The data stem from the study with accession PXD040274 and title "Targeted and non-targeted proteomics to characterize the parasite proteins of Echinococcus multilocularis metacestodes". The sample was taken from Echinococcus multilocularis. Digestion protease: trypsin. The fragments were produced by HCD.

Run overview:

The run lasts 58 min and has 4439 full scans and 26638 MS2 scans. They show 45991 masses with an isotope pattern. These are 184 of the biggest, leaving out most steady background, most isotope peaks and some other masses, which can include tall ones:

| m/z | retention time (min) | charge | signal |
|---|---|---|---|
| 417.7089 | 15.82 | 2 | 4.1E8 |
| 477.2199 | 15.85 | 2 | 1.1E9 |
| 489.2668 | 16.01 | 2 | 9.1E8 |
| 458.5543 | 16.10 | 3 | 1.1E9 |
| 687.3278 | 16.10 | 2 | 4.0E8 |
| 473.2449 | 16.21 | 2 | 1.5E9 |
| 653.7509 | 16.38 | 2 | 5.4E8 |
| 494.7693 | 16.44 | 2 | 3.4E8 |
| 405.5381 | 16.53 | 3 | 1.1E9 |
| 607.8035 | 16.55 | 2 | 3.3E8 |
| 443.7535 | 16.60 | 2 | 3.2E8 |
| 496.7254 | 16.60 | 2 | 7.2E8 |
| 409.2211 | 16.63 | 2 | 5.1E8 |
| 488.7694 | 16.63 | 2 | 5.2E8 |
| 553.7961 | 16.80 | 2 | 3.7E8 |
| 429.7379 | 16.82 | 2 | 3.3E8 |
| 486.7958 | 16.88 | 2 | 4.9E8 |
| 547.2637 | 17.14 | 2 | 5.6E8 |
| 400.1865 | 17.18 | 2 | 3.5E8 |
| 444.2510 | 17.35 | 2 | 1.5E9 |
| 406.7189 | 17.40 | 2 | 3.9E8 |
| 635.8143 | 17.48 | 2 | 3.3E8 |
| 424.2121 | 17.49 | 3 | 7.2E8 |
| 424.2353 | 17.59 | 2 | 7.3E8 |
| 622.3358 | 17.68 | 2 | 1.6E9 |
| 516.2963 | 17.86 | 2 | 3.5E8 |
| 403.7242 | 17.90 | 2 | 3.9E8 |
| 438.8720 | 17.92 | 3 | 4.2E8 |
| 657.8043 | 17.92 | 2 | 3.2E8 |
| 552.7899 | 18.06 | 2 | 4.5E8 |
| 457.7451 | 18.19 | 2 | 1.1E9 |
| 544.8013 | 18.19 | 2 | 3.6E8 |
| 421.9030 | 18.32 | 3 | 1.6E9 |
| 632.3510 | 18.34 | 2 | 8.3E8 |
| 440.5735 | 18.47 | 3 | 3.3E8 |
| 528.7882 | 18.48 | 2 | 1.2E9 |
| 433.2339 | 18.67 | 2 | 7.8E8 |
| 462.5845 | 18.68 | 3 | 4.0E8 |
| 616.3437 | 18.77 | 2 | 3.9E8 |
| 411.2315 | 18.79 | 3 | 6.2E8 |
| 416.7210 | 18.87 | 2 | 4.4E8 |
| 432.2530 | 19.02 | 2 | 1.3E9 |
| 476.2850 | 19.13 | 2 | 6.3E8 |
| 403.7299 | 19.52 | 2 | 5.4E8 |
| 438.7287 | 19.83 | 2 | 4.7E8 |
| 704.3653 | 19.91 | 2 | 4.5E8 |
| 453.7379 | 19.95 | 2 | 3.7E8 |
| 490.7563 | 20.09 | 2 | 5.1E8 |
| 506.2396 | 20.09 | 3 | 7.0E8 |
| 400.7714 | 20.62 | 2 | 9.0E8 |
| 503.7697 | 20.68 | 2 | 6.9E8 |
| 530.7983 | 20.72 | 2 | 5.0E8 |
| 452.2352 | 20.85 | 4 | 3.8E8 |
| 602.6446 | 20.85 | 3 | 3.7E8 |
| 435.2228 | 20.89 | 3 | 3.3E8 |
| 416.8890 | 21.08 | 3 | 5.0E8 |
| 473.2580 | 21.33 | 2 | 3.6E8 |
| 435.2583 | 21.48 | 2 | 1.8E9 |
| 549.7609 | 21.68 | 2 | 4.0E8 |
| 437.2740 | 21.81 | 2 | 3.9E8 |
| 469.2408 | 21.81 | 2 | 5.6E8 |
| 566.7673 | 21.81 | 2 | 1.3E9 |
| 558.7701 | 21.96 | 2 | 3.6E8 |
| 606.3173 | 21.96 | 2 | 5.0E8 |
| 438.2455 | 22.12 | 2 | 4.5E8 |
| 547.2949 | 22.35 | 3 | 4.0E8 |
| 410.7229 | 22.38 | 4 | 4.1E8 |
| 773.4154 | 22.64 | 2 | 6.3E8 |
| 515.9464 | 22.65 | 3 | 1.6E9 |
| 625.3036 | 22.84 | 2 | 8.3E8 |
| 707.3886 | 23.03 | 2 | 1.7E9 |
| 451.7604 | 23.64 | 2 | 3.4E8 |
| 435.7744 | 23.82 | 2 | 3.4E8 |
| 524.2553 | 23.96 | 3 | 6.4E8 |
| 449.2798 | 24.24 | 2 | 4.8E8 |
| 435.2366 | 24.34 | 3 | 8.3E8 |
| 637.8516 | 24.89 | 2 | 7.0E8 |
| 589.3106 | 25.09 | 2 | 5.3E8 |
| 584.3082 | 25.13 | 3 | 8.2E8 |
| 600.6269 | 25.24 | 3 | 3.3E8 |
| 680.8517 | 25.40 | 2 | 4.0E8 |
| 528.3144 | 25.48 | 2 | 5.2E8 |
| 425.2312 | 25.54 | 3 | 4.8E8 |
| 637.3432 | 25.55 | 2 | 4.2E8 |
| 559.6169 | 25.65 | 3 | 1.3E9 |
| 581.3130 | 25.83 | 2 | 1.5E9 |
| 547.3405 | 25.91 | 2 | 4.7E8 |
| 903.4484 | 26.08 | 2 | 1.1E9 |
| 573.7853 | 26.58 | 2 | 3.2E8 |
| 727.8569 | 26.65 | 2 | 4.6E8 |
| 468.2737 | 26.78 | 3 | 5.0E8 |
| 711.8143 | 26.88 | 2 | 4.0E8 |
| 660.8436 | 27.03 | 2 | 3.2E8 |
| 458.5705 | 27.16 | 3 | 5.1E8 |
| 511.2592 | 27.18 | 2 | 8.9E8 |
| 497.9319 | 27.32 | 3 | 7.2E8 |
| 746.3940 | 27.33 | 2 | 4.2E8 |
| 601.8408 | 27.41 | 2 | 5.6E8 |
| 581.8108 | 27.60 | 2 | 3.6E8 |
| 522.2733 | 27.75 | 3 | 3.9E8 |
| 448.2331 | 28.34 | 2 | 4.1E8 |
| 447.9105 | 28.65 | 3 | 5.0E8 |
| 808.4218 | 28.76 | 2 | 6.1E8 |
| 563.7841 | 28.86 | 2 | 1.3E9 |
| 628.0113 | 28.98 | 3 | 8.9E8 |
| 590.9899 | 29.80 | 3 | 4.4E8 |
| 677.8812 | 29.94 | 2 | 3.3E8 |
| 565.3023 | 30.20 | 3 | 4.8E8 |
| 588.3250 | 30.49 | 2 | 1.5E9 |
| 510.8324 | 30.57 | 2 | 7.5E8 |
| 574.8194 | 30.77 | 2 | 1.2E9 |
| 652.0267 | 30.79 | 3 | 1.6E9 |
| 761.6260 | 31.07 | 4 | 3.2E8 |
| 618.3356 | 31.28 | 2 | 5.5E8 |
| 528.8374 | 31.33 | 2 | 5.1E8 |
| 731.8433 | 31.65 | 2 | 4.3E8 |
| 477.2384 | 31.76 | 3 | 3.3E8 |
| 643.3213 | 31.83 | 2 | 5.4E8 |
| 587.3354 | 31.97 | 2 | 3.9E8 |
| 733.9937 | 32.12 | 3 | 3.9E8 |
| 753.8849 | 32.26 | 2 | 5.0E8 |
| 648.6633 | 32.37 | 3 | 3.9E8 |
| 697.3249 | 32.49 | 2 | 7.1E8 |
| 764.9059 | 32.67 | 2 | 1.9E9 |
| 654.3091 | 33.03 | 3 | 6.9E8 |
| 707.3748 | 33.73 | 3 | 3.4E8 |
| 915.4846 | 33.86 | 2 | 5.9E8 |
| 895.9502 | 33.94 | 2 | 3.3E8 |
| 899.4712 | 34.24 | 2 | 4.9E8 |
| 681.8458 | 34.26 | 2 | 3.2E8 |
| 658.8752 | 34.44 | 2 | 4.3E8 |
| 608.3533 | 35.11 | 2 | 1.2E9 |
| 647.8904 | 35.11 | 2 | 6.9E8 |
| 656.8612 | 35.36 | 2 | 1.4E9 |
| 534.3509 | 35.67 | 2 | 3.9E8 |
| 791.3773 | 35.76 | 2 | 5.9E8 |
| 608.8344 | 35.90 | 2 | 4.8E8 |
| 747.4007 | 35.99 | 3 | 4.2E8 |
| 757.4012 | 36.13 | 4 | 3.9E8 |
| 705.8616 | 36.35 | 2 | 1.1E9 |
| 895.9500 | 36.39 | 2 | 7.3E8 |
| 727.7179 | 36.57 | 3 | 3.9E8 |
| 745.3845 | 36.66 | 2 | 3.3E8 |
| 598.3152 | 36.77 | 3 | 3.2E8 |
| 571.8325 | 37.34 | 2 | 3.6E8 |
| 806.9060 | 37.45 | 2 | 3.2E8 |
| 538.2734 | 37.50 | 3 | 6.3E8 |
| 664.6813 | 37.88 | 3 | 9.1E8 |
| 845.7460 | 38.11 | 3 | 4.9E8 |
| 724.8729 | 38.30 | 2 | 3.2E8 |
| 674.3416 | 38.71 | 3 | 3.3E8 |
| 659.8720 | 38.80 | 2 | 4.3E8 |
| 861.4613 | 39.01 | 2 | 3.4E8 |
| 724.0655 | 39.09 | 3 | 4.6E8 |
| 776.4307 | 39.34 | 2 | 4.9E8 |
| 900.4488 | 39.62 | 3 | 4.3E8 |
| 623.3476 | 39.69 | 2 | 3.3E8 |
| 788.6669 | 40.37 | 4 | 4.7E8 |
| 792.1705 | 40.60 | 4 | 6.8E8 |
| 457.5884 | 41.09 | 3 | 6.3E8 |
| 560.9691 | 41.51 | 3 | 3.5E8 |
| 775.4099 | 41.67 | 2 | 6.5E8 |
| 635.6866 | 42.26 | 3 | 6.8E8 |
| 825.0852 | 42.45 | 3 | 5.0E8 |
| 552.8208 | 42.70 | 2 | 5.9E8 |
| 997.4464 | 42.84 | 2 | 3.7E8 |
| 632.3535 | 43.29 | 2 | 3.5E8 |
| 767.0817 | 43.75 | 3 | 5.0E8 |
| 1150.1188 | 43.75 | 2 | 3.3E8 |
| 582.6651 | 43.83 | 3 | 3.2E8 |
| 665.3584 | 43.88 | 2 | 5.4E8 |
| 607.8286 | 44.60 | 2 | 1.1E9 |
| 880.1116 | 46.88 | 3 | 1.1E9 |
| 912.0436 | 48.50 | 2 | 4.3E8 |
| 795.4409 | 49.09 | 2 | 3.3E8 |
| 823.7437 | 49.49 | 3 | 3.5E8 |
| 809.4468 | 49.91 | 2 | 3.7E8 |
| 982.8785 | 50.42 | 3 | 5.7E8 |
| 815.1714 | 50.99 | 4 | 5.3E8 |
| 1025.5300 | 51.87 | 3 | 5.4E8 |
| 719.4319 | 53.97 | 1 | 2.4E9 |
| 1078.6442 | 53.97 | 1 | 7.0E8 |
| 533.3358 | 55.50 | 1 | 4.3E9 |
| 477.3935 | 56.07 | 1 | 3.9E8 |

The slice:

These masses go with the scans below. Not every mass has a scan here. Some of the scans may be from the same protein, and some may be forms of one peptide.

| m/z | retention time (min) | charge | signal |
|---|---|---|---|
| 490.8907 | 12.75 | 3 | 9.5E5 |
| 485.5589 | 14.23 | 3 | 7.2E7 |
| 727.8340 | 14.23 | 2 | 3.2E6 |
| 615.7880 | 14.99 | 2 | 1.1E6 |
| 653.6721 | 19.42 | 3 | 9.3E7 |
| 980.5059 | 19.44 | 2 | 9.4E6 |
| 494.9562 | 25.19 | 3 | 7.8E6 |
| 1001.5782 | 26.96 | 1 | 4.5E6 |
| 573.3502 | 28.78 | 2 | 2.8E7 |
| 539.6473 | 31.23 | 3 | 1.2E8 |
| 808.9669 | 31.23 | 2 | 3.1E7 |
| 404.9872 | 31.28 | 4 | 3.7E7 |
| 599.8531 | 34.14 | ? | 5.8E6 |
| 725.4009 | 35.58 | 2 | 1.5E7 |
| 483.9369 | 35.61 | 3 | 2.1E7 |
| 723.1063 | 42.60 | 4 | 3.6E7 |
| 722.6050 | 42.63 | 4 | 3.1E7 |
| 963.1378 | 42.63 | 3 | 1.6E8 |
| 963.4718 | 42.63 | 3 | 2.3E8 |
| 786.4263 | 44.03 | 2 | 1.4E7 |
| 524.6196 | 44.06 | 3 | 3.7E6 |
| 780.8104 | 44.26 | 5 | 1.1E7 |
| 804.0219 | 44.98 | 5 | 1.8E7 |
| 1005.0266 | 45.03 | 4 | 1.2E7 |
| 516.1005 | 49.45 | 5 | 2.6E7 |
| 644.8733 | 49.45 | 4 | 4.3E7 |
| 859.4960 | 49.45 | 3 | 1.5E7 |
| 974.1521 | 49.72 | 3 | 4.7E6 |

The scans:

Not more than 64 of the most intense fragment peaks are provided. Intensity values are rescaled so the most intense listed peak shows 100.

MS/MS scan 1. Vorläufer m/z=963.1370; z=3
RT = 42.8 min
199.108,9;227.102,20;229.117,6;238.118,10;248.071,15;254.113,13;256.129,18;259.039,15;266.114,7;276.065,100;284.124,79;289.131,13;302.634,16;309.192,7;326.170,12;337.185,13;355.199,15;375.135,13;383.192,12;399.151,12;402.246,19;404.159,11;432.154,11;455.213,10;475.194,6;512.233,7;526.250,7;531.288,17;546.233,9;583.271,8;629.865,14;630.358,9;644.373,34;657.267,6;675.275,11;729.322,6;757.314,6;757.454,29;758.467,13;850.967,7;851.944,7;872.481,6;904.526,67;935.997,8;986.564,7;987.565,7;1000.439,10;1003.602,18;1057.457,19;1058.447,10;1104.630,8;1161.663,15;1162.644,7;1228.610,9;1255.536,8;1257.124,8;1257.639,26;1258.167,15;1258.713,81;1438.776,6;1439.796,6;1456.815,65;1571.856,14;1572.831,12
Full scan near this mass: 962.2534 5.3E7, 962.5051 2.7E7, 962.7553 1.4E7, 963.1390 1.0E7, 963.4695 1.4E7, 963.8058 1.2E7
Interpretation: DC(+57.02)VGPEVEAAC(+57.02)KDPTPGTVFLLENLR (prob. 99%)
Peak assignments: 199.108 (internal PT); 227.102 (internal PE); 229.117 (internal EV); 238.118 (internal TPG-H2O); 248.071 (a2); 256.129 (internal TPG); 266.114 (internal GPE-H2O); 276.065 (b2); 284.124 (internal GPE); 289.131 (internal C(+57.02)K); 326.170 (internal PEV); 355.199 (internal PGTV); 375.135 (b3); 383.192 (internal VGPE); 402.246 (y3); 404.159 (a4); 432.154 (b4); 455.213 (internal PEVE); 475.194 (internal AC(+57.02)KD); 526.250 (internal PEVEA); 531.288 (y4); 629.865 (y11 2+); 644.373 (y5); 729.322 (a7); 757.314 (b7); 757.454 (y6); 904.526 (y7); 986.564 (y8-NH3); 987.565 (y8-NH3 iso1); 1003.602 (y8); 1057.457 (b20-NH3 2+); 1104.630 (y9); 1161.663 (y10); 1228.610 (y22 2+); 1257.124 (y23 2+); 1258.713 (y11); 1439.796 (y13-NH3); 1456.815 (y13); 1571.856 (y14)

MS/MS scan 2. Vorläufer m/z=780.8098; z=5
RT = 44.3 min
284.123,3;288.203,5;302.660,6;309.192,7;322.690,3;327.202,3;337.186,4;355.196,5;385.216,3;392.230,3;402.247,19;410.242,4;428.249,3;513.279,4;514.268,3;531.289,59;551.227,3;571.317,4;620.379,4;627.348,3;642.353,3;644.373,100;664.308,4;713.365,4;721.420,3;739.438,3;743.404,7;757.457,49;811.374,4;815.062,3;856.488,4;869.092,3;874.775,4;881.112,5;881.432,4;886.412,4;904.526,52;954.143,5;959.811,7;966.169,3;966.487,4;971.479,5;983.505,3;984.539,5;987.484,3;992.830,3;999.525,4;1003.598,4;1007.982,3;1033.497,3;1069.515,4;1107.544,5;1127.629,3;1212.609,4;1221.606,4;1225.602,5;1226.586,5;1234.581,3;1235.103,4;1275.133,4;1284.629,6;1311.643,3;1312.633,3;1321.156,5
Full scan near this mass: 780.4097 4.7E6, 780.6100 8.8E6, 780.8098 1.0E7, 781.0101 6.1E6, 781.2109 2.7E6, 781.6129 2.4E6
Compared with scan 1, this peptide measures about 1012.62 Da heavier. Shared peaks include scan 1's y3, y4, y5, y6, y7 and y8.
Interpretation: ELGKPITFLKDCVGPEVEAACKDPTPGTVFLLENLR (prob. 90%)
Peak assignments: 284.123 (internal GPE); 288.203 (y2); 322.690 (y5 2+); 355.196 (internal PGTV); 385.216 (y3-NH3); 402.247 (y3); 410.242 (b4-H2O); 428.249 (b4); 513.279 (y4-H2O); 514.268 (y4-NH3); 531.289 (y4); 620.379 (b6-H2O); 627.348 (y5-NH3); 644.373 (y5); 721.420 (b7-H2O); 739.438 (b7); 757.457 (y6); 904.526 (y7); 966.487 (b28 3+); 1003.598 (y8); 1321.156 (y25-NH3 2+)

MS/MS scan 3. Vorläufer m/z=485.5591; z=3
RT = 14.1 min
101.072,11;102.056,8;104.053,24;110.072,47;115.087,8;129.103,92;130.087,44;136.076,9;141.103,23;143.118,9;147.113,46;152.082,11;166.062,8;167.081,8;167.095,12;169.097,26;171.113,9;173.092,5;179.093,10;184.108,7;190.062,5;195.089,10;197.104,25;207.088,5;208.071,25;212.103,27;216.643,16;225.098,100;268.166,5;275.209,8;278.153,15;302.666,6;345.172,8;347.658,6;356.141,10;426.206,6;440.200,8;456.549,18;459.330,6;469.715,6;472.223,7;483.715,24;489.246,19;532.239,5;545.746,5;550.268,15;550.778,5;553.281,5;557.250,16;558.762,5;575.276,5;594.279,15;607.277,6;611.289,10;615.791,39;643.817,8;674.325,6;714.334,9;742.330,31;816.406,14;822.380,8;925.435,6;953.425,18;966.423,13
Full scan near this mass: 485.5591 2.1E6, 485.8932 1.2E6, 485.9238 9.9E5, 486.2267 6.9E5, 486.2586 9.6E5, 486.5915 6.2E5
Interpretation: SHMGRPDGQPNMK (prob. 99%)
Peak assignments: 101.072 (imm. Q); 104.053 (imm. M); 110.072 (imm. H); 129.103 (y1-H2O); 130.087 (y1-NH3); 147.113 (y1); 184.108 (internal PN-CO); 197.104 (a2); 207.088 (b4 2+); 212.103 (internal PN); 225.098 (b2); 278.153 (y2); 345.172 (internal MGR); 356.141 (b3); 456.549 (y12 3+); 472.223 (y4-NH3); 483.715 (b9 2+); 489.246 (y4); 532.239 (b10 2+); 550.268 (y10 2+); 607.277 (y11-NH3 2+); 615.791 (y11 2+); 674.325 (y6); 966.423 (b9)

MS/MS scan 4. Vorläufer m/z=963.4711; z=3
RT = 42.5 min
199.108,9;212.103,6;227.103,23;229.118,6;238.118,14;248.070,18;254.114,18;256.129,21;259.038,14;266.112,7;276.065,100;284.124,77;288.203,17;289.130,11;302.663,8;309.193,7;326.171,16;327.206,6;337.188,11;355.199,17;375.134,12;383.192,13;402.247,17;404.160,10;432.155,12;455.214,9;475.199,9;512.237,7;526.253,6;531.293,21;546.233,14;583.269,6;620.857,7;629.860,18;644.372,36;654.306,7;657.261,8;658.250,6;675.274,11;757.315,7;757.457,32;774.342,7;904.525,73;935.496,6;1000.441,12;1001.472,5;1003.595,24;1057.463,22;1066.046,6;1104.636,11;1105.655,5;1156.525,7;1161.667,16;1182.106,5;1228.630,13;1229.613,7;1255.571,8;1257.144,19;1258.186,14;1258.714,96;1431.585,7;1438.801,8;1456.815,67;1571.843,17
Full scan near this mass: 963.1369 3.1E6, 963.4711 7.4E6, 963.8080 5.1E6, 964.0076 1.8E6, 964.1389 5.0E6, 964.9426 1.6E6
Interpretation: DC(+57.02)VGPEVEAAC(+57.02)KDPTPGTVFLLENLR selected as M+1 (prob. 99%)
Peak assignments: 199.108 (internal PT); 227.103 (internal PE); 229.118 (internal EV); 238.118 (internal TPG-H2O); 248.070 (a2); 256.129 (internal TPG); 266.112 (internal GPE-H2O); 276.065 (b2); 284.124 (internal GPE); 288.203 (y2); 326.171 (internal PEV); 355.199 (internal PGTV); 375.134 (b3); 383.192 (internal VGPE); 402.247 (y3); 404.160 (a4); 432.155 (b4); 455.214 (internal PEVE); 475.199 (internal AC(+57.02)KD); 526.253 (internal PEVEA); 531.293 (y4); 620.857 (y11-H2O 2+); 629.860 (y11 2+); 644.372 (y5); 658.250 (b6); 757.315 (b7); 757.457 (y6); 904.525 (y7); 1003.595 (y8); 1057.463 (b20-NH3 2+); 1066.046 (y19 2+); 1104.636 (y9); 1161.667 (y10); 1228.630 (y22 2+); 1257.144 (y23 2+); 1258.714 (y11); 1431.585 (b13); 1438.801 (y13-H2O); 1456.815 (y13); 1571.843 (y14)

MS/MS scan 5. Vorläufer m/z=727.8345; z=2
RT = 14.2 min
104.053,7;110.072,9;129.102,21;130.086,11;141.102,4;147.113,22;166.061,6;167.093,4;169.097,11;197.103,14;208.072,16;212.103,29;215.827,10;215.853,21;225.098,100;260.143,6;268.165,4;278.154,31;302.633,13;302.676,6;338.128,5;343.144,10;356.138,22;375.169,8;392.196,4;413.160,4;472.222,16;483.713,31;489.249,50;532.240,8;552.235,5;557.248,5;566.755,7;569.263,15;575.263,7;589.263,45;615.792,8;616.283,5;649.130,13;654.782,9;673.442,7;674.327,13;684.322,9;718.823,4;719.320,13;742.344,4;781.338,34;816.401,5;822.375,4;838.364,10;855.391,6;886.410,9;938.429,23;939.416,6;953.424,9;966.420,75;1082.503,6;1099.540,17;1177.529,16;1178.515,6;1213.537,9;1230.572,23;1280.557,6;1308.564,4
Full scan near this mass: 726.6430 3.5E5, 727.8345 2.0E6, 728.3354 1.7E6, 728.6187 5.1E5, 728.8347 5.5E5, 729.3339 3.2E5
Same neutral mass as scan 3, in a different charge state and at about the same time. Shared peaks include that scan's b9, b9 2+, b10 2+, y1, y2, y4, y6 and y11 2+.
Interpretation: SHMGRPDGQPNMK (prob. 99%)
Peak assignments: 104.053 (imm. M); 110.072 (imm. H); 129.102 (y1-H2O); 130.086 (y1-NH3); 147.113 (y1); 197.103 (a2); 212.103 (internal PN); 225.098 (b2); 260.143 (y2-H2O); 278.154 (y2); 338.128 (b3-H2O); 343.144 (internal PNM); 356.138 (b3); 375.169 (y3-NH3); 392.196 (y3); 413.160 (b4); 472.222 (y4-NH3); 483.713 (b9 2+); 489.249 (y4); 532.240 (b10 2+); 552.235 (b5-NH3); 569.263 (b5); 589.263 (b11 2+); 615.792 (y11 2+); 654.782 (b12 2+); 674.327 (y6); 684.322 (y12 2+); 718.823 (precursor-H2O 2+); 719.320 (precursor-NH3 2+); 781.338 (b7); 838.364 (b8); 886.410 (y8); 938.429 (a9); 966.420 (b9); 1082.503 (y10-NH3); 1099.540 (y10); 1177.529 (b11); 1213.537 (y11-NH3); 1230.572 (y11); 1280.557 (a12); 1308.564 (b12)

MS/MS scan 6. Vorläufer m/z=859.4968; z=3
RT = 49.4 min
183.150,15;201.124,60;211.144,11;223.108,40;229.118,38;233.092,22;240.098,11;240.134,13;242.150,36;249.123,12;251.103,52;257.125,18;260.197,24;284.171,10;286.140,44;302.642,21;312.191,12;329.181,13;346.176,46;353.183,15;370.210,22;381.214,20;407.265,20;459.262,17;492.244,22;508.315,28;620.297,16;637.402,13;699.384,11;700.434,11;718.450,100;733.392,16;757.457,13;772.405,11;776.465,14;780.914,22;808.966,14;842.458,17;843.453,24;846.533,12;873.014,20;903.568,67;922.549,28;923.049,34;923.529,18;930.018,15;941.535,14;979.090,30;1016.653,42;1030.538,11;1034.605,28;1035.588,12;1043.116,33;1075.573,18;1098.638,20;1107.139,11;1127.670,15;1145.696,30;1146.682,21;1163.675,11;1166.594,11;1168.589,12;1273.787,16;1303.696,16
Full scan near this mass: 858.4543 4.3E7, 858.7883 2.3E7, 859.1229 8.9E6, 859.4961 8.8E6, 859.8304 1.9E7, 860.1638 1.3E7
Interpretation: YSLQQIVKDVEKELGKPITFLK (prob. 99%)
Peak assignments: 183.150 (internal PI-CO); 201.124 (internal SL); 211.144 (internal PI); 223.108 (a2); 229.118 (internal VE); 233.092 (b2-H2O); 242.150 (internal LQ); 249.123 (internal TF); 251.103 (b2); 257.125 (internal QQ); 260.197 (y2); 312.191 (internal PIT); 329.181 (internal SLQ); 346.176 (b3-H2O); 370.210 (internal LQQ); 407.265 (y3); 459.262 (internal PITF); 492.244 (b4); 508.315 (y4); 620.297 (b5); 637.402 (y11 2+); 700.434 (y6-H2O); 718.450 (y6); 733.392 (b6); 772.405 (b13-NH3 2+); 780.914 (b13 2+); 808.966 (y14 2+); 846.533 (y7); 873.014 (y15 2+); 903.568 (y8); 922.549 (y16 2+); 923.049 (y16 2+ iso1); 930.018 (b16 2+); 979.090 (y17 2+); 1016.653 (y9); 1034.605 (y18-NH3 2+); 1043.116 (y18 2+); 1075.573 (b9); 1098.638 (y19-NH3 2+); 1107.139 (y19 2+); 1127.670 (y10-H2O); 1145.696 (y10); 1163.675 (y20 2+); 1273.787 (y11); 1303.696 (b11)

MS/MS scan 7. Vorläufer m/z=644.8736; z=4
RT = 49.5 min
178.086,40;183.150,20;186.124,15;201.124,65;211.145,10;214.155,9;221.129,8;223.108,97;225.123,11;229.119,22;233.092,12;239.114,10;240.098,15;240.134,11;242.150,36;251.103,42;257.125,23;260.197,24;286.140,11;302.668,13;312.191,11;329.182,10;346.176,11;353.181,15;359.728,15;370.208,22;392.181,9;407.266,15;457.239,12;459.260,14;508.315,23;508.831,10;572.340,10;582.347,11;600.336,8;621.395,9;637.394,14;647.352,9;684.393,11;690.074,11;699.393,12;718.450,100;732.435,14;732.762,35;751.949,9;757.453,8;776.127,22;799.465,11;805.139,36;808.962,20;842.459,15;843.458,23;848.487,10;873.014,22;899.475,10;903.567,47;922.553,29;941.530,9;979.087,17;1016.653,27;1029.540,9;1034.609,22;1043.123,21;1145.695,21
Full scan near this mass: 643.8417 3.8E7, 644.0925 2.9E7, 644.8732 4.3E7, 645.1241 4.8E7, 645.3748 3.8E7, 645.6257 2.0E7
The same neutral mass as scan 6, at another charge and at about the same time. The peaks in common include that scan's y9, y10, y11 2+, y14 2+, y15 2+, y16 2+, y17 2+ and y18 2+.
Interpretation: YSLQQIVKDVEKELGKPITFLK (prob. 99%)
Peak assignments: 183.150 (internal PI-CO); 186.124 (internal GK); 201.124 (internal SL); 211.145 (internal PI); 214.155 (internal LQ-CO); 223.108 (a2); 229.119 (internal VE); 233.092 (b2-H2O); 242.150 (internal LQ); 251.103 (b2); 257.125 (internal QQ); 260.197 (y2); 312.191 (internal PIT); 329.182 (internal SLQ); 346.176 (b3-H2O); 359.728 (y6 2+); 370.208 (internal LQQ); 407.266 (y3); 457.239 (internal SLQQ); 459.260 (internal PITF); 508.315 (y4); 508.831 (y9 2+); 582.347 (y15 3+); 621.395 (y5); 637.394 (y11 2+); 718.450 (y6); 776.127 (y20 3+); 805.139 (y21 3+); 808.962 (y14 2+); 873.014 (y15 2+); 903.567 (y8); 922.553 (y16 2+); 979.087 (y17 2+); 1016.653 (y9); 1034.609 (y18-NH3 2+); 1043.123 (y18 2+); 1145.695 (y10)

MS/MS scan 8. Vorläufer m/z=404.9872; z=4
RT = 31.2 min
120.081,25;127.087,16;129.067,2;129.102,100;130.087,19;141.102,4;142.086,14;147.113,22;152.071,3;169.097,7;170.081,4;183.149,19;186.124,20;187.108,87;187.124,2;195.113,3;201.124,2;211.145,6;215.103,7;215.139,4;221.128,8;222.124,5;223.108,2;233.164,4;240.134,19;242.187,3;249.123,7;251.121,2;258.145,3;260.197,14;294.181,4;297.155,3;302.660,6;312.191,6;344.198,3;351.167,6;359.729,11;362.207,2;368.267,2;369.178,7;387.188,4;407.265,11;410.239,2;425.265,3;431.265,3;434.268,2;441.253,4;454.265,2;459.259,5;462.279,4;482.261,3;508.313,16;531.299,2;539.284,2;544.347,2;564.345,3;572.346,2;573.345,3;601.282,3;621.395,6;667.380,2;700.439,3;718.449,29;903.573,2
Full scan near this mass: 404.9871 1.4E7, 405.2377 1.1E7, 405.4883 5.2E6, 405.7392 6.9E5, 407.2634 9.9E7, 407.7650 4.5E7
Compared with scan 7, this peptide measures about 959.55 Da lighter. Shared peaks include scan 7's y2, y3, y4, y5, y6, y6 2+ and y8.
Interpretation: DVEKELGKPITFLK (prob. 99%)
Peak assignments: 120.081 (imm. F); 129.102 (y1-H2O); 130.087 (y1-NH3); 147.113 (y1); 183.149 (internal PI-CO); 186.124 (internal GK); 187.108 (a2); 211.145 (internal PI); 215.103 (b2); 215.139 (internal IT); 221.128 (internal TF-CO); 240.134 (internal EK-H2O); 242.187 (y2-H2O); 249.123 (internal TF); 258.145 (internal EK); 260.197 (y2); 294.181 (internal PIT-H2O); 312.191 (internal PIT); 344.198 (internal ITF-H2O); 359.729 (y6 2+); 362.207 (internal ITF); 369.178 (internal EKE-H2O); 387.188 (internal EKE); 407.265 (y3); 425.265 (y11 3+); 459.259 (internal PITF); 508.313 (y4); 564.345 (y10-H2O 2+); 572.346 (internal PITFL); 573.345 (y10 2+); 601.282 (b5); 621.395 (y5); 700.439 (y6-H2O); 718.449 (y6); 903.573 (y8)

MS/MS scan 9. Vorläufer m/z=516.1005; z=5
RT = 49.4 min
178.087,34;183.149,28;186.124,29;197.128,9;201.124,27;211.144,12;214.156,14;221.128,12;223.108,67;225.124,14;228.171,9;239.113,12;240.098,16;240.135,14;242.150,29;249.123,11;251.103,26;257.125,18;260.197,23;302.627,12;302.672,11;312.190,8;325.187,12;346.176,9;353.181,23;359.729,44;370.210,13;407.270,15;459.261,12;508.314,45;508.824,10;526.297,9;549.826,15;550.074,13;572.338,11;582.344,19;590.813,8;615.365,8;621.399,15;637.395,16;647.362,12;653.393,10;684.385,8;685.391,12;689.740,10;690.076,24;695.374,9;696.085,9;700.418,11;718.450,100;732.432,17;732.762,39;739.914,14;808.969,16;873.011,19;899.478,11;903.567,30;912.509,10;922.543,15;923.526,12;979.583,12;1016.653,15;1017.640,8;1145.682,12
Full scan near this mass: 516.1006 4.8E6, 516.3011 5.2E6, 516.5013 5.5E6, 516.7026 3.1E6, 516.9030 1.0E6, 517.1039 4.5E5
Same neutral mass as scan 7, at another charge and at about the same time. Recurring here: that scan's y9, y9 2+, y10, y11 2+, y14 2+, y15 2+, y15 3+ and y16 2+.
Interpretation: YSLQQIVKDVEKELGKPITFLK (prob. 99%)
Peak assignments: 183.149 (internal PI-CO); 186.124 (internal GK); 201.124 (internal SL); 211.144 (internal PI); 214.156 (internal LQ-CO); 221.128 (internal TF-CO); 223.108 (a2); 228.171 (internal VK); 242.150 (internal LQ); 249.123 (internal TF); 251.103 (b2); 257.125 (internal QQ); 260.197 (y2); 312.190 (internal PIT); 346.176 (b3-H2O); 359.729 (y6 2+); 370.210 (internal LQQ); 407.270 (y3); 459.261 (internal PITF); 508.314 (y4); 508.824 (y9 2+); 582.344 (y15 3+); 615.365 (y16 3+); 621.399 (y5); 637.395 (y11 2+); 718.450 (y6); 808.969 (y14 2+); 873.011 (y15 2+); 903.567 (y8); 922.543 (y16 2+); 1016.653 (y9); 1145.682 (y10)

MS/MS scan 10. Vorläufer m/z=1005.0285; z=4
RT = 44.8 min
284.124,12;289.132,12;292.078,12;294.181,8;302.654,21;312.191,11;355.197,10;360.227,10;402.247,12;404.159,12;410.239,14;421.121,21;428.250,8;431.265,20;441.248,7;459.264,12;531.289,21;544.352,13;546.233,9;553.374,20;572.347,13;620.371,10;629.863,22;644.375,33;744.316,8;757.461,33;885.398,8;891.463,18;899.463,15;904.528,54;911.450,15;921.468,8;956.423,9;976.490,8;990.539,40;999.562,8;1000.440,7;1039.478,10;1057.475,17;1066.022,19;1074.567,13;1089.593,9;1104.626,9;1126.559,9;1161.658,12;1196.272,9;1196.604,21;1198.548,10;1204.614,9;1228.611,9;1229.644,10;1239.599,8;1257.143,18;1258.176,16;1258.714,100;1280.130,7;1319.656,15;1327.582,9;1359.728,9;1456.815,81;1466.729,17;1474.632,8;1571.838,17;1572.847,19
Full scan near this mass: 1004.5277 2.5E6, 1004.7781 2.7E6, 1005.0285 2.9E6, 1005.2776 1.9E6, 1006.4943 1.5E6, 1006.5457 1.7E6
Interpretation: ELGKPITFLKDC(+57.02)VGPEVEAAC(+57.02)KDPTPGTVFLLENLR selected as M+3 (prob. 90%)
Peak assignments: 284.124 (internal GPE); 289.132 (internal C(+57.02)K); 294.181 (internal PIT-H2O); 312.191 (internal PIT); 355.197 (internal PGTV); 360.227 (internal VFL); 402.247 (y3); 404.159 (internal KDC(+57.02)); 410.239 (b4-H2O); 428.250 (b4); 459.264 (internal PITF); 531.289 (y4); 572.347 (internal PITFL); 620.371 (b6-H2O); 629.863 (y11 2+); 644.375 (y5); 757.461 (y6); 904.528 (y7); 921.468 (y16-H2O 2+); 1104.626 (y9); 1161.658 (y10); 1196.272 (y32 3+); 1196.604 (y32 3+ iso1); 1228.611 (y22 2+); 1257.143 (y23 2+); 1258.714 (y11); 1319.656 (b24-NH3 2+); 1456.815 (y13); 1571.838 (y14); 1572.847 (y14 iso1)

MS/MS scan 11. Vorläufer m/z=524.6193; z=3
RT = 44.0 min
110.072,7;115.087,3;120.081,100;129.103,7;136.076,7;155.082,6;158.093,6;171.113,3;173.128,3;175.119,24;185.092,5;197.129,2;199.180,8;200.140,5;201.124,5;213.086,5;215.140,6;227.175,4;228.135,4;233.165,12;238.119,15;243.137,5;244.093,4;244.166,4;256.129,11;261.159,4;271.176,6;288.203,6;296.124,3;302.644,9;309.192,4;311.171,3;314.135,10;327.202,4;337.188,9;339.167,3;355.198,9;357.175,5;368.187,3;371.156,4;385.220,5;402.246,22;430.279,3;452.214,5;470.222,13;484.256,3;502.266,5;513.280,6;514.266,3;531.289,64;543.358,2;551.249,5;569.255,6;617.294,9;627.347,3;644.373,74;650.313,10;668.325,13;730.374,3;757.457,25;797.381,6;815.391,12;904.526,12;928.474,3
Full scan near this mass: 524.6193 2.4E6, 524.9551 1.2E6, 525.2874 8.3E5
Compared with scan 1, this peptide measures about 1315.55 Da lighter. Recurring here: that scan's y3, y4, y5, y6 and y7.
Interpretation: DPTPGTVFLLENLR (prob. 99%)
Peak assignments: 120.081 (imm. F); 155.082 (internal PG); 158.093 (y1-NH3); 173.128 (internal TV-CO); 175.119 (y1); 185.092 (a2); 199.180 (internal LL-CO); 200.140 (internal NL-CO); 201.124 (internal TV); 213.086 (b2); 227.175 (internal LL); 228.135 (internal NL); 233.165 (internal FL-CO); 238.119 (internal TPG-H2O); 244.093 (internal EN); 256.129 (internal TPG); 261.159 (internal FL); 271.176 (y2-NH3); 288.203 (y2); 296.124 (b3-H2O); 314.135 (b3); 339.167 (internal LEN-H2O); 355.198 (internal PGTV); 357.175 (internal LEN); 385.220 (y3-NH3); 402.246 (y3); 502.266 (internal PGTVF); 513.280 (y4-H2O); 514.266 (y4-NH3); 531.289 (y4); 551.249 (b6-H2O); 569.255 (b6); 627.347 (y5-NH3); 644.373 (y5); 650.313 (b7-H2O); 668.325 (b7); 757.457 (y6); 797.381 (b8-H2O); 815.391 (b8); 904.526 (y7); 928.474 (b9)

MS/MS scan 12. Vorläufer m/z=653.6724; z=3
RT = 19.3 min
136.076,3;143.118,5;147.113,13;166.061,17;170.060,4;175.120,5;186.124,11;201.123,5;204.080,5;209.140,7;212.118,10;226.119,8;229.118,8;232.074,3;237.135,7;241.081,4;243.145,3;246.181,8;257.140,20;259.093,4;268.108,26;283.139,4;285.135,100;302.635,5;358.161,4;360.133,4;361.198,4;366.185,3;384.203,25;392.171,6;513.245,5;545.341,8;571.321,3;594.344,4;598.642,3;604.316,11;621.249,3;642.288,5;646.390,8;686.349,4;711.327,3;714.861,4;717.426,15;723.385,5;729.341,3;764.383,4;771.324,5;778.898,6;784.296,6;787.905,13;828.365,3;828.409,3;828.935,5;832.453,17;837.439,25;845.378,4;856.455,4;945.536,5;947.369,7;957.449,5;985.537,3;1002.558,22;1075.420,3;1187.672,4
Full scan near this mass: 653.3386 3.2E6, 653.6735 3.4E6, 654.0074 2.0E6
Interpretation: FHVEEEGKGLDATGNKVK selected as M+1 (prob. 99%)
Peak assignments: 147.113 (y1); 186.124 (internal GK); 201.123 (internal VE-CO); 209.140 (internal HV-CO); 229.118 (internal VE); 237.135 (internal HV); 241.081 (internal EE-H2O); 243.145 (internal NK); 246.181 (y2); 257.140 (a2); 259.093 (internal EE); 285.135 (b2); 358.161 (internal VEE); 384.203 (b3); 513.245 (b4); 545.341 (y5); 594.344 (y12 2+); 604.316 (y17 3+); 642.288 (b5); 646.390 (y6); 717.426 (y7); 723.385 (y14 2+); 771.324 (b6); 778.898 (y15-H2O 2+); 787.905 (y15 2+); 832.453 (y8); 837.439 (y16 2+); 945.536 (y9); 985.537 (y10-NH3); 1002.558 (y10); 1187.672 (y12)

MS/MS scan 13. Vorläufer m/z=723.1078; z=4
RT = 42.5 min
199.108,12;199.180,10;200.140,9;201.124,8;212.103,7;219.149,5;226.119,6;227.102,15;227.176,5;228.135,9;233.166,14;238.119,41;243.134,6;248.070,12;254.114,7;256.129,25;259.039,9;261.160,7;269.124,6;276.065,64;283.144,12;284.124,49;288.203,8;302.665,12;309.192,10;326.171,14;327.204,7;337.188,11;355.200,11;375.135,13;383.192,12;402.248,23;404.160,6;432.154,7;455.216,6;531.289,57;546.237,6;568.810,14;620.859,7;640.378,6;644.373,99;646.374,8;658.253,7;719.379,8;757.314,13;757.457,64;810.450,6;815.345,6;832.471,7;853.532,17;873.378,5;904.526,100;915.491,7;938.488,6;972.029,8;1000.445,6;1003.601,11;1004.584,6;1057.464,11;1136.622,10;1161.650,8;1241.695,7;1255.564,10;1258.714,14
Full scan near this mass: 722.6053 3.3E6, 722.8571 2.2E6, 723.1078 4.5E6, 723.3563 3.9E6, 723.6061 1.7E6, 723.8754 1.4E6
Interpretation: DC(+57.02)VGPEVEAAC(+57.02)KDPTPGTVFLLENLR selected as M+2 (prob. 99%)
Peak assignments: 199.108 (internal PT); 199.180 (internal LL-CO); 200.140 (internal NL-CO); 201.124 (internal TV); 227.102 (internal PE); 227.176 (internal LL); 228.135 (internal NL); 233.166 (internal FL-CO); 238.119 (internal TPG-H2O); 243.134 (internal LE); 248.070 (a2); 256.129 (internal TPG); 261.160 (internal FL); 276.065 (b2); 284.124 (internal GPE); 288.203 (y2); 326.171 (internal PEV); 355.200 (internal PGTV); 375.135 (b3); 383.192 (internal VGPE); 402.248 (y3); 404.160 (a4); 432.154 (b4); 455.216 (internal PEVE); 531.289 (y4); 620.859 (y11-H2O 2+); 644.373 (y5); 658.253 (b6); 757.314 (b7); 757.457 (y6); 815.345 (b15 2+); 904.526 (y7); 1003.601 (y8); 1057.464 (b20-NH3 2+); 1161.650 (y10); 1241.695 (y11-NH3); 1258.714 (y11)

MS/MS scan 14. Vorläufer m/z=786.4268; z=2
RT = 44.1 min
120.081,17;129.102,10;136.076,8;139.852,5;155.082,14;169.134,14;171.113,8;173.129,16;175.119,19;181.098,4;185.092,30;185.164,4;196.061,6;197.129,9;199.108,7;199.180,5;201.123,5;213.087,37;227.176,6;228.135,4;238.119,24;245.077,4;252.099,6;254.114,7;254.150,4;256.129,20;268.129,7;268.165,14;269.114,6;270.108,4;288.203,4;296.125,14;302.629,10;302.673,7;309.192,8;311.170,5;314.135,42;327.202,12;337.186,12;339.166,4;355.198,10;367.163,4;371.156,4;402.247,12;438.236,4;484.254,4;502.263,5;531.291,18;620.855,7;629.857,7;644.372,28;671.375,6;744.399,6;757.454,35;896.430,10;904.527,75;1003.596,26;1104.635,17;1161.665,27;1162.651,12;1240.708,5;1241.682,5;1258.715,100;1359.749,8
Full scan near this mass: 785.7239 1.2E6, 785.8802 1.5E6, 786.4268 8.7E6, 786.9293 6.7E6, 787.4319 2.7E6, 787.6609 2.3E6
Same neutral mass as scan 11, in a different charge state and at about the same time. The peaks in common include that scan's b3, y1, y2, y3, y4, y5, y6 and y7.
Interpretation: DPTPGTVFLLENLR (prob. 99%)
Peak assignments: 120.081 (imm. F); 155.082 (internal PG); 171.113 (internal PT-CO); 173.129 (internal TV-CO); 175.119 (y1); 181.098 (internal PT-H2O); 185.092 (a2); 199.108 (internal PT); 199.180 (internal LL-CO); 201.123 (internal TV); 213.087 (b2); 227.176 (internal LL); 228.135 (internal NL); 238.119 (internal TPG-H2O); 256.129 (internal TPG); 288.203 (y2); 296.125 (b3-H2O); 314.135 (b3); 355.198 (internal PGTV); 402.247 (y3); 502.263 (internal PGTVF); 531.291 (y4); 620.855 (y11-H2O 2+); 629.857 (y11 2+); 644.372 (y5); 671.375 (y12-H2O 2+); 757.454 (y6); 904.527 (y7); 1003.596 (y8); 1104.635 (y9); 1161.665 (y10); 1240.708 (y11-H2O); 1241.682 (y11-NH3); 1258.715 (y11); 1359.749 (y12)

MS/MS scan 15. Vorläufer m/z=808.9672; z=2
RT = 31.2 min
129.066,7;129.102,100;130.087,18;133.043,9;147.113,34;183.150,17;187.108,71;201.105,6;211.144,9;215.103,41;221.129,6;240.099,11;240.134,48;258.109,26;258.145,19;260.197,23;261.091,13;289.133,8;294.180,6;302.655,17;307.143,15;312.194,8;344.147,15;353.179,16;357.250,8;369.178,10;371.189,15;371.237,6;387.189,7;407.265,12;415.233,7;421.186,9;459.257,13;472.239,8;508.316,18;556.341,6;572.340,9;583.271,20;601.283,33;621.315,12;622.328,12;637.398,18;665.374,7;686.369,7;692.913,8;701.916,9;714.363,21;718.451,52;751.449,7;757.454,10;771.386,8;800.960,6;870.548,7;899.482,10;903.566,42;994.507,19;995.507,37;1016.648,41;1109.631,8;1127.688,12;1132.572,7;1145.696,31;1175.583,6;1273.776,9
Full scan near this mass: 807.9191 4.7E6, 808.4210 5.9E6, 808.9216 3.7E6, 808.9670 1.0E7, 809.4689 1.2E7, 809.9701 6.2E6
Same neutral mass as scan 8, at another charge and at about the same time. The peaks in common include scan 8's b2, b5, y1, y2, y3, y4, y6 and y8.
Interpretation: DVEKELGKPITFLK (prob. 99%)
Peak assignments: 129.102 (y1-H2O); 130.087 (y1-NH3); 147.113 (y1); 183.150 (internal PI-CO); 187.108 (a2); 211.144 (internal PI); 215.103 (b2); 240.134 (internal EK-H2O); 258.145 (internal EK); 260.197 (y2); 294.180 (internal PIT-H2O); 312.194 (internal PIT); 344.147 (b3); 369.178 (internal EKE-H2O); 387.189 (internal EKE); 407.265 (y3); 459.257 (internal PITF); 472.239 (b4); 508.316 (y4); 572.340 (internal PITFL); 583.271 (b5-H2O); 601.283 (b5); 637.398 (y11 2+); 686.369 (a6); 692.913 (y12-H2O 2+); 701.916 (y12 2+); 714.363 (b6); 718.451 (y6); 751.449 (y13 2+); 771.386 (b7); 899.482 (b8); 903.566 (y8); 1016.648 (y9); 1109.631 (b10); 1127.688 (y10-H2O); 1145.696 (y10); 1273.776 (y11)

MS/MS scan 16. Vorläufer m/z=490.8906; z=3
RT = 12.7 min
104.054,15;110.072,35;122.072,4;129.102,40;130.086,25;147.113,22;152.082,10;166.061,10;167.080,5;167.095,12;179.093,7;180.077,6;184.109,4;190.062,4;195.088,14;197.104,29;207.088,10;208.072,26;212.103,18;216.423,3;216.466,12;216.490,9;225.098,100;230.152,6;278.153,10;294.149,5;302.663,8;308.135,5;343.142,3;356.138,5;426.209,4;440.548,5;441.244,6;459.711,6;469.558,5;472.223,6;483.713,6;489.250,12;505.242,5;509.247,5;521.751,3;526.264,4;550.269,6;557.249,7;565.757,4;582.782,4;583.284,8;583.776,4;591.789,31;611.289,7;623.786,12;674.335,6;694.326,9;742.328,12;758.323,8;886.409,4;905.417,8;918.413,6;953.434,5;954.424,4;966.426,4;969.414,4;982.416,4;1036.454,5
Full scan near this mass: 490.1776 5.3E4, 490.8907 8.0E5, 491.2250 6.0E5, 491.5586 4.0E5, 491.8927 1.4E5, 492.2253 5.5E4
Against scan 3, this peptide measures about 15.99 Da heavier. The peaks in common include that scan's b2, y1, y2, y4, y6 and y10 2+. Shifted by that mass, divided by the ion's charge: that scan's b9 to 982.416, y11 2+ to 623.786.
Interpretation: SHM(+15.99)GRPDGQPNMK (prob. 99%)
Peak assignments: 104.054 (imm. M); 110.072 (imm. H); 129.102 (y1-H2O); 130.086 (y1-NH3); 147.113 (y1); 184.109 (internal PN-CO); 197.104 (a2); 207.088 (b2-H2O); 212.103 (internal PN); 225.098 (b2); 278.153 (y2); 308.135 (b3-CH4SO); 343.142 (internal PNM); 426.209 (internal GRPD); 469.558 (precursor-CH4SO 3+); 472.223 (y4-NH3); 489.250 (y4); 550.269 (y10 2+); 591.789 (y11-CH4SO 2+); 623.786 (y11 2+); 674.335 (y6); 886.409 (y8); 918.413 (b9-CH4SO); 954.424 (a9); 982.416 (b9)

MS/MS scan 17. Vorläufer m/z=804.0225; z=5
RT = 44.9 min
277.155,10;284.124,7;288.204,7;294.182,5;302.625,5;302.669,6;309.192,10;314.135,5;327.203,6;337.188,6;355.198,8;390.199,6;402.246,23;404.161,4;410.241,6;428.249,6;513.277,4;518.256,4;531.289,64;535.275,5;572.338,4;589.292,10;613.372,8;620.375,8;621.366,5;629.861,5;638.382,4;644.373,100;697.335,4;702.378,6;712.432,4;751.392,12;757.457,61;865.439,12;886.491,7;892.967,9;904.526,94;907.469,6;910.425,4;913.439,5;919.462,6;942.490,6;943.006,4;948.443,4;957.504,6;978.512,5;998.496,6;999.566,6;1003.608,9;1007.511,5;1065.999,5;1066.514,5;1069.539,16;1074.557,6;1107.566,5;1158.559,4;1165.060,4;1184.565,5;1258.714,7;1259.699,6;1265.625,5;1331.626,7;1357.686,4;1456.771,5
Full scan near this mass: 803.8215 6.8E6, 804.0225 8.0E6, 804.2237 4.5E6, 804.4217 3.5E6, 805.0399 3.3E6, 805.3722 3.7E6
Interpretation: ELGKPITFLKDC(+57.02)VGPEVEAAC(+57.02)KDPTPGTVFLLENLR selected as M+2 (prob. 90%)
Peak assignments: 284.124 (internal GPE); 288.204 (y2); 314.135 (internal DPT); 355.198 (internal PGTV); 402.246 (y3); 404.161 (internal KDC(+57.02)); 410.241 (b4-H2O); 428.249 (b4); 513.277 (y4-H2O); 531.289 (y4); 620.375 (b6-H2O); 621.366 (b6-NH3); 629.861 (y11 2+); 638.382 (b6); 644.373 (y5); 757.457 (y6); 892.967 (b16 2+); 904.526 (y7); 919.462 (b25 3+); 1069.539 (b20-NH3 2+); 1258.714 (y11)

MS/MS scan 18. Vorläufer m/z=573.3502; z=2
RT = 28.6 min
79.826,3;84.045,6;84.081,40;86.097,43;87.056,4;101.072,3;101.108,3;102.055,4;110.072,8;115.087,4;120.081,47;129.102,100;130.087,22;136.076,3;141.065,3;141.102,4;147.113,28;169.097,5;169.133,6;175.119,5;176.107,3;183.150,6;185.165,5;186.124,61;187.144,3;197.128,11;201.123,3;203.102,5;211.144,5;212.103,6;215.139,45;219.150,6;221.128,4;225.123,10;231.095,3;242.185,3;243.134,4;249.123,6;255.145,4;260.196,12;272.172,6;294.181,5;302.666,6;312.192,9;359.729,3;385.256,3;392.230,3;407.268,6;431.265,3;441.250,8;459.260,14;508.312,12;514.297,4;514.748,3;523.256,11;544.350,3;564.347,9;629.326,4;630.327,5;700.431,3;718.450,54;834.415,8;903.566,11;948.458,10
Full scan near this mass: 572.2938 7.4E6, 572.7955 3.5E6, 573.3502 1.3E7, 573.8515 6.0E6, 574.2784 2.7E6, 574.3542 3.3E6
Relative to scan 8, this peptide measures about 471.23 Da lighter. Shared peaks include scan 8's y1, y2, y3, y4, y6, y6 2+ and y8.
Interpretation: ELGKPITFLK (prob. 99%)
Peak assignments: 84.045 (imm. E-H2O); 84.081 (imm. K-NH3); 86.097 (imm. L/I); 101.108 (imm. K); 102.055 (a1); 120.081 (imm. F); 129.102 (y1-H2O); 130.087 (y1-NH3); 147.113 (y1); 183.150 (internal PI-CO); 186.124 (internal GK); 211.144 (internal PI); 215.139 (a2); 221.128 (internal TF-CO); 225.123 (b2-H2O); 242.185 (y2-H2O); 243.134 (b2); 249.123 (internal TF); 260.196 (y2); 294.181 (internal PIT-H2O); 312.192 (internal PIT); 359.729 (y6 2+); 407.268 (y3); 459.260 (internal PITF); 508.312 (y4); 564.347 (precursor-H2O 2+); 718.450 (y6); 903.566 (y8)

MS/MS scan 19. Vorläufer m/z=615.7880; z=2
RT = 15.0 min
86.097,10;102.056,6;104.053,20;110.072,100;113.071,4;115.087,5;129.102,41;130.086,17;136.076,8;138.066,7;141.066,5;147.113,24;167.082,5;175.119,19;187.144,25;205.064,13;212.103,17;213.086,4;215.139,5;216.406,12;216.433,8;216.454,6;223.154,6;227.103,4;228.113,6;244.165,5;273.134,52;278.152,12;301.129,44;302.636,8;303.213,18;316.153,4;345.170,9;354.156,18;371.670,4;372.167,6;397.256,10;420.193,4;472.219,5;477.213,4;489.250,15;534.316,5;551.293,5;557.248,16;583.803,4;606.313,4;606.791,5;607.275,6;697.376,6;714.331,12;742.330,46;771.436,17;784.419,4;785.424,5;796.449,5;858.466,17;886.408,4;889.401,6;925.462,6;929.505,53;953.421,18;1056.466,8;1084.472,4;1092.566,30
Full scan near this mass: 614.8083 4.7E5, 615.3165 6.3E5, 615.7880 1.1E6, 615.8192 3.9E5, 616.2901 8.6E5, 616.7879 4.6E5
Compared with scan 5, the neutral mass is about 224.09 Da lighter. The peaks in common include scan 5's y1, y2, y4 and y8. Moved by the same mass, divided by the ion's charge: scan 5's b5 to 345.170 (b3 here), b7 to 557.248 (b5 here), b9 to 742.330 (b7 here), b9 2+ to 371.670 (b7 2+ here), b10 2+ to 420.193 (b8 2+ here).
Interpretation: MGRPDGQPNMK (prob. 99%)
Peak assignments: 104.053 (imm. M); 129.102 (y1-H2O); 130.086 (y1-NH3); 147.113 (y1); 278.152 (y2); 345.170 (b3); 371.670 (b7 2+); 420.193 (b8 2+); 472.219 (y4-NH3); 477.213 (b9 2+); 489.250 (y4); 557.248 (b5); 606.791 (precursor-H2O 2+); 607.275 (precursor-NH3 2+); 714.331 (a7); 742.330 (b7); 886.408 (y8); 953.421 (b9); 1056.466 (a10); 1084.472 (b10)

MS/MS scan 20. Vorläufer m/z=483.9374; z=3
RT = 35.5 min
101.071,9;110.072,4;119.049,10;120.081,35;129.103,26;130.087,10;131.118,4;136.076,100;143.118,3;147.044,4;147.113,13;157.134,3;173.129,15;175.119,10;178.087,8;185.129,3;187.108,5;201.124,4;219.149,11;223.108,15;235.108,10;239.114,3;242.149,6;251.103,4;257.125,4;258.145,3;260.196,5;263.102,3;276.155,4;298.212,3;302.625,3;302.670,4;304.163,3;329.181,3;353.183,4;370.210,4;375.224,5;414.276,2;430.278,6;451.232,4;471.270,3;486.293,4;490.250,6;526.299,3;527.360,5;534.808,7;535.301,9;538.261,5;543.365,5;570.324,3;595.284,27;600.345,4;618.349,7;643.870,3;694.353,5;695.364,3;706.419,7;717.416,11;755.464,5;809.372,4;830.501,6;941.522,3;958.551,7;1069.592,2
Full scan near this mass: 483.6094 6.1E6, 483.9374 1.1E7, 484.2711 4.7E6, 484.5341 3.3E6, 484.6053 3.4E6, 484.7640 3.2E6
Interpretation: YSLQQIVKDVEK (prob. 99%)
Peak assignments: 101.071 (imm. Q); 129.103 (y1-H2O); 130.087 (y1-NH3); 136.076 (imm. Y); 147.113 (y1); 173.129 (internal SL-CO); 201.124 (internal SL); 223.108 (a2); 242.149 (internal LQ); 251.103 (b2); 257.125 (internal QQ); 258.145 (y2-H2O); 276.155 (y2); 329.181 (internal SLQ); 370.210 (internal LQQ); 375.224 (y3); 471.270 (y8-NH3 2+); 490.250 (y4); 534.808 (y9-H2O 2+); 535.301 (y9-NH3 2+); 618.349 (y5); 643.870 (y11 2+); 717.416 (y6); 830.501 (y7); 941.522 (y8-NH3); 958.551 (y8); 1069.592 (y9-NH3)

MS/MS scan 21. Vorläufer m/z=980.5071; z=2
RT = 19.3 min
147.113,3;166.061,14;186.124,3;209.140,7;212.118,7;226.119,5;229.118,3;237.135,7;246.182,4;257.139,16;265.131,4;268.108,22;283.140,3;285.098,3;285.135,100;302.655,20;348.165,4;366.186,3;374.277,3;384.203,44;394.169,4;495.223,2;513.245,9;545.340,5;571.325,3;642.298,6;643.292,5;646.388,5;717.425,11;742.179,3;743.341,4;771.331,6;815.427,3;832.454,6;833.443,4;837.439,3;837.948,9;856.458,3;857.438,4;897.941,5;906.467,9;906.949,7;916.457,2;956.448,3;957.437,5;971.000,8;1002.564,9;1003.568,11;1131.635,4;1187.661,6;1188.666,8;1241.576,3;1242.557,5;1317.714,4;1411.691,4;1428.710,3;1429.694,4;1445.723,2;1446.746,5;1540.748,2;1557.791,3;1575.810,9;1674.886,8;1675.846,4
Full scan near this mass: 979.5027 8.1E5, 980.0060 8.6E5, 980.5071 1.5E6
Interpretation: FHVEEEGKGLDATGNKVK selected as M+2 (prob. 99%)
Peak assignments: 147.113 (y1); 186.124 (internal GK); 209.140 (internal HV-CO); 229.118 (internal VE); 237.135 (internal HV); 246.182 (y2); 257.139 (a2); 285.135 (b2); 374.277 (y3); 384.203 (b3); 495.223 (internal HVEE); 513.245 (b4); 545.340 (y5); 646.388 (y6); 717.425 (y7); 743.341 (a6); 771.331 (b6); 815.427 (y8-NH3); 832.454 (y8); 837.439 (y16 2+); 837.948 (y16 2+ iso1); 897.941 (b17-NH3 2+); 956.448 (b8); 1002.564 (y10); 1003.568 (y10 iso1); 1241.576 (b11)

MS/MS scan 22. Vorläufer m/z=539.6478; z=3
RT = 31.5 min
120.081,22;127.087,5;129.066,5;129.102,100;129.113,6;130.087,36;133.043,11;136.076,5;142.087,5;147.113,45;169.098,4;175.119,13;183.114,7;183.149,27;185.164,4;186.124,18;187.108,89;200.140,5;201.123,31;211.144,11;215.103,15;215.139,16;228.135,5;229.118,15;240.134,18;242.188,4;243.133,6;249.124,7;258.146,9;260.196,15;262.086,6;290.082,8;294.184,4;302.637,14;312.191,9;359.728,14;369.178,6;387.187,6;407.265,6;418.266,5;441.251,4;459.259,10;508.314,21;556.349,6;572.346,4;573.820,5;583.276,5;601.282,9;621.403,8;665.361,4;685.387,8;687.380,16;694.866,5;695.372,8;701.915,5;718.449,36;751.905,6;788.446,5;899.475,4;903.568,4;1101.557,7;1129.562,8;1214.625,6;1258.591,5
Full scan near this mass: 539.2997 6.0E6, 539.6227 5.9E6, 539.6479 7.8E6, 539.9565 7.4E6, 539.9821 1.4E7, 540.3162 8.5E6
Same neutral mass as scan 15, at another charge and at about the same time. The peaks in common include scan 15's b8, y1, y2, y3, y4, y6, y8 and y12 2+.
Interpretation: DVEKELGKPITFLK (prob. 99%)
Peak assignments: 120.081 (imm. F); 129.102 (y1-H2O); 130.087 (y1-NH3); 147.113 (y1); 187.108 (a2); 215.103 (b2); 242.188 (y2-H2O); 260.196 (y2); 294.184 (internal PIT-H2O); 312.191 (internal PIT); 359.728 (y6 2+); 369.178 (internal EKE-H2O); 387.187 (internal EKE); 407.265 (y3); 459.259 (internal PITF); 508.314 (y4); 572.346 (internal PITFL); 583.276 (b5-H2O); 601.282 (b5); 621.403 (y5); 701.915 (y12 2+); 718.449 (y6); 899.475 (b8); 903.568 (y8)

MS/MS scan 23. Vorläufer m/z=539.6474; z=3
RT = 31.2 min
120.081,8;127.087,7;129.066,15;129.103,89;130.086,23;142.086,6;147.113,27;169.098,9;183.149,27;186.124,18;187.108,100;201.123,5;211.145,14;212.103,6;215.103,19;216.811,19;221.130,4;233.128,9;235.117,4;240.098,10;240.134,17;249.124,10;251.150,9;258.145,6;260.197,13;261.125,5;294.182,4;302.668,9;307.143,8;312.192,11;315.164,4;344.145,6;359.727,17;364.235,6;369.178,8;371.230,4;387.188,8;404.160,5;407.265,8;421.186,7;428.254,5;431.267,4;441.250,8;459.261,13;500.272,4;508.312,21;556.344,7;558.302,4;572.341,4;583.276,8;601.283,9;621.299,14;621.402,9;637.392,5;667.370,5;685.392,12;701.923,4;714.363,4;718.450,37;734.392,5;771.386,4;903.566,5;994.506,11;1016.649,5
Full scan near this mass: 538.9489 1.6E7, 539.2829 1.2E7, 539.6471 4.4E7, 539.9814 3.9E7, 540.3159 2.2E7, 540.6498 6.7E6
The same neutral mass as scan 15, in a different charge state and at about the same time. The peaks in common include scan 15's y2, y3, y4, y6, y8, y9, y11 2+ and y12 2+.
Interpretation: DVEKELGKPITFLK (prob. 99%)
Peak assignments: 120.081 (imm. F); 129.103 (y1-H2O); 130.086 (y1-NH3); 147.113 (y1); 183.149 (internal PI-CO); 186.124 (internal GK); 187.108 (a2); 211.145 (internal PI); 215.103 (b2); 221.130 (internal TF-CO); 240.134 (internal EK-H2O); 249.124 (internal TF); 258.145 (internal EK); 260.197 (y2); 294.182 (internal PIT-H2O); 312.192 (internal PIT); 344.145 (b3); 359.727 (y6 2+); 369.178 (internal EKE-H2O); 371.230 (internal KEL); 387.188 (internal EKE); 407.265 (y3); 459.261 (internal PITF); 500.272 (internal EKEL); 508.312 (y4); 572.341 (internal PITFL); 583.276 (b5-H2O); 601.283 (b5); 621.402 (y5); 637.392 (y11 2+); 701.923 (y12 2+); 714.363 (b6); 718.450 (y6); 771.386 (b7); 903.566 (y8); 1016.649 (y9)

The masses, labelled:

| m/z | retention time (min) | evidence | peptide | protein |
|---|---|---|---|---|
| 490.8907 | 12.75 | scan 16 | SHM(+15.99)GRPDGQPNMK | Phosphoglycerate kinase (A0A068YDR2) |
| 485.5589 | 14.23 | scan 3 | SHMGRPDGQPNMK | Phosphoglycerate kinase (A0A068YDR2) |
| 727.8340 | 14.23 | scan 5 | SHMGRPDGQPNMK | Phosphoglycerate kinase (A0A068YDR2) |
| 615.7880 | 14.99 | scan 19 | MGRPDGQPNMK | Phosphoglycerate kinase (A0A068YDR2) |
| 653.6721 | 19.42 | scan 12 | FHVEEEGKGLDATGNKVK selected as M+1 | Phosphoglycerate kinase (A0A068YDR2) |
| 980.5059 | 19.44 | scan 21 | FHVEEEGKGLDATGNKVK selected as M+2 | Phosphoglycerate kinase (A0A068YDR2) |
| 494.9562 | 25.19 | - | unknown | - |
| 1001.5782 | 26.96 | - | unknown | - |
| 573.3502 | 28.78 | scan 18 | ELGKPITFLK | Phosphoglycerate kinase (A0A068YDR2) |
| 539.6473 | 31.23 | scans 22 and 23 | DVEKELGKPITFLK | Phosphoglycerate kinase (A0A068YDR2) |
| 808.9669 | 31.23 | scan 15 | DVEKELGKPITFLK | Phosphoglycerate kinase (A0A068YDR2) |
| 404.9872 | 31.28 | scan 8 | DVEKELGKPITFLK | Phosphoglycerate kinase (A0A068YDR2) |
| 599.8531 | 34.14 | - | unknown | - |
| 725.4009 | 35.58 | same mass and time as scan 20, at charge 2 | YSLQQIVKDVEK | Phosphoglycerate kinase (A0A068YDR2) |
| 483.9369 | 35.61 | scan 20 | YSLQQIVKDVEK | Phosphoglycerate kinase (A0A068YDR2) |
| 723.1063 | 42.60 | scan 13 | DC(+57.02)VGPEVEAAC(+57.02)KDPTPGTVFLLENLR selected as M+2 | Phosphoglycerate kinase (A0A068YDR2) |
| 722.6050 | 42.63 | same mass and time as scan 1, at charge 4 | DC(+57.02)VGPEVEAAC(+57.02)KDPTPGTVFLLENLR | Phosphoglycerate kinase (A0A068YDR2) |
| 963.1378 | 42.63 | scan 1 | DC(+57.02)VGPEVEAAC(+57.02)KDPTPGTVFLLENLR | Phosphoglycerate kinase (A0A068YDR2) |
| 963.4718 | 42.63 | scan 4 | DC(+57.02)VGPEVEAAC(+57.02)KDPTPGTVFLLENLR selected as M+1 | Phosphoglycerate kinase (A0A068YDR2) |
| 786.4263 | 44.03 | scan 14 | DPTPGTVFLLENLR | Phosphoglycerate kinase (A0A068YDR2) |
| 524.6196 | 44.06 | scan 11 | DPTPGTVFLLENLR | Phosphoglycerate kinase (A0A068YDR2) |
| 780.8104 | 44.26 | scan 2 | ELGKPITFLKDCVGPEVEAACKDPTPGTVFLLENLR | Phosphoglycerate kinase (A0A068YDR2) |
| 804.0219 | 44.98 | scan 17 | ELGKPITFLKDC(+57.02)VGPEVEAAC(+57.02)KDPTPGTVFLLENLR selected as M+2 | Phosphoglycerate kinase (A0A068YDR2) |
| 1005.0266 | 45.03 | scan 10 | ELGKPITFLKDC(+57.02)VGPEVEAAC(+57.02)KDPTPGTVFLLENLR selected as M+3 | Phosphoglycerate kinase (A0A068YDR2) |
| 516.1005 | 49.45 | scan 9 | YSLQQIVKDVEKELGKPITFLK | Phosphoglycerate kinase (A0A068YDR2) |
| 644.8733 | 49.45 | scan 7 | YSLQQIVKDVEKELGKPITFLK | Phosphoglycerate kinase (A0A068YDR2) |
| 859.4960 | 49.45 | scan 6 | YSLQQIVKDVEKELGKPITFLK | Phosphoglycerate kinase (A0A068YDR2) |
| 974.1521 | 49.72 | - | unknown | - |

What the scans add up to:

- Scans 1, 2, 3, 4, 5, 6, 7, 8, 9, 10, 11, 12, 13, 14, 15, 16, 17, 18, 19, 20, 21, 22 and 23: 10 peptides of Phosphoglycerate kinase (EmuJ_001043100, A0A068YDR2). These scans cover residues 61-139 of its 433 residues.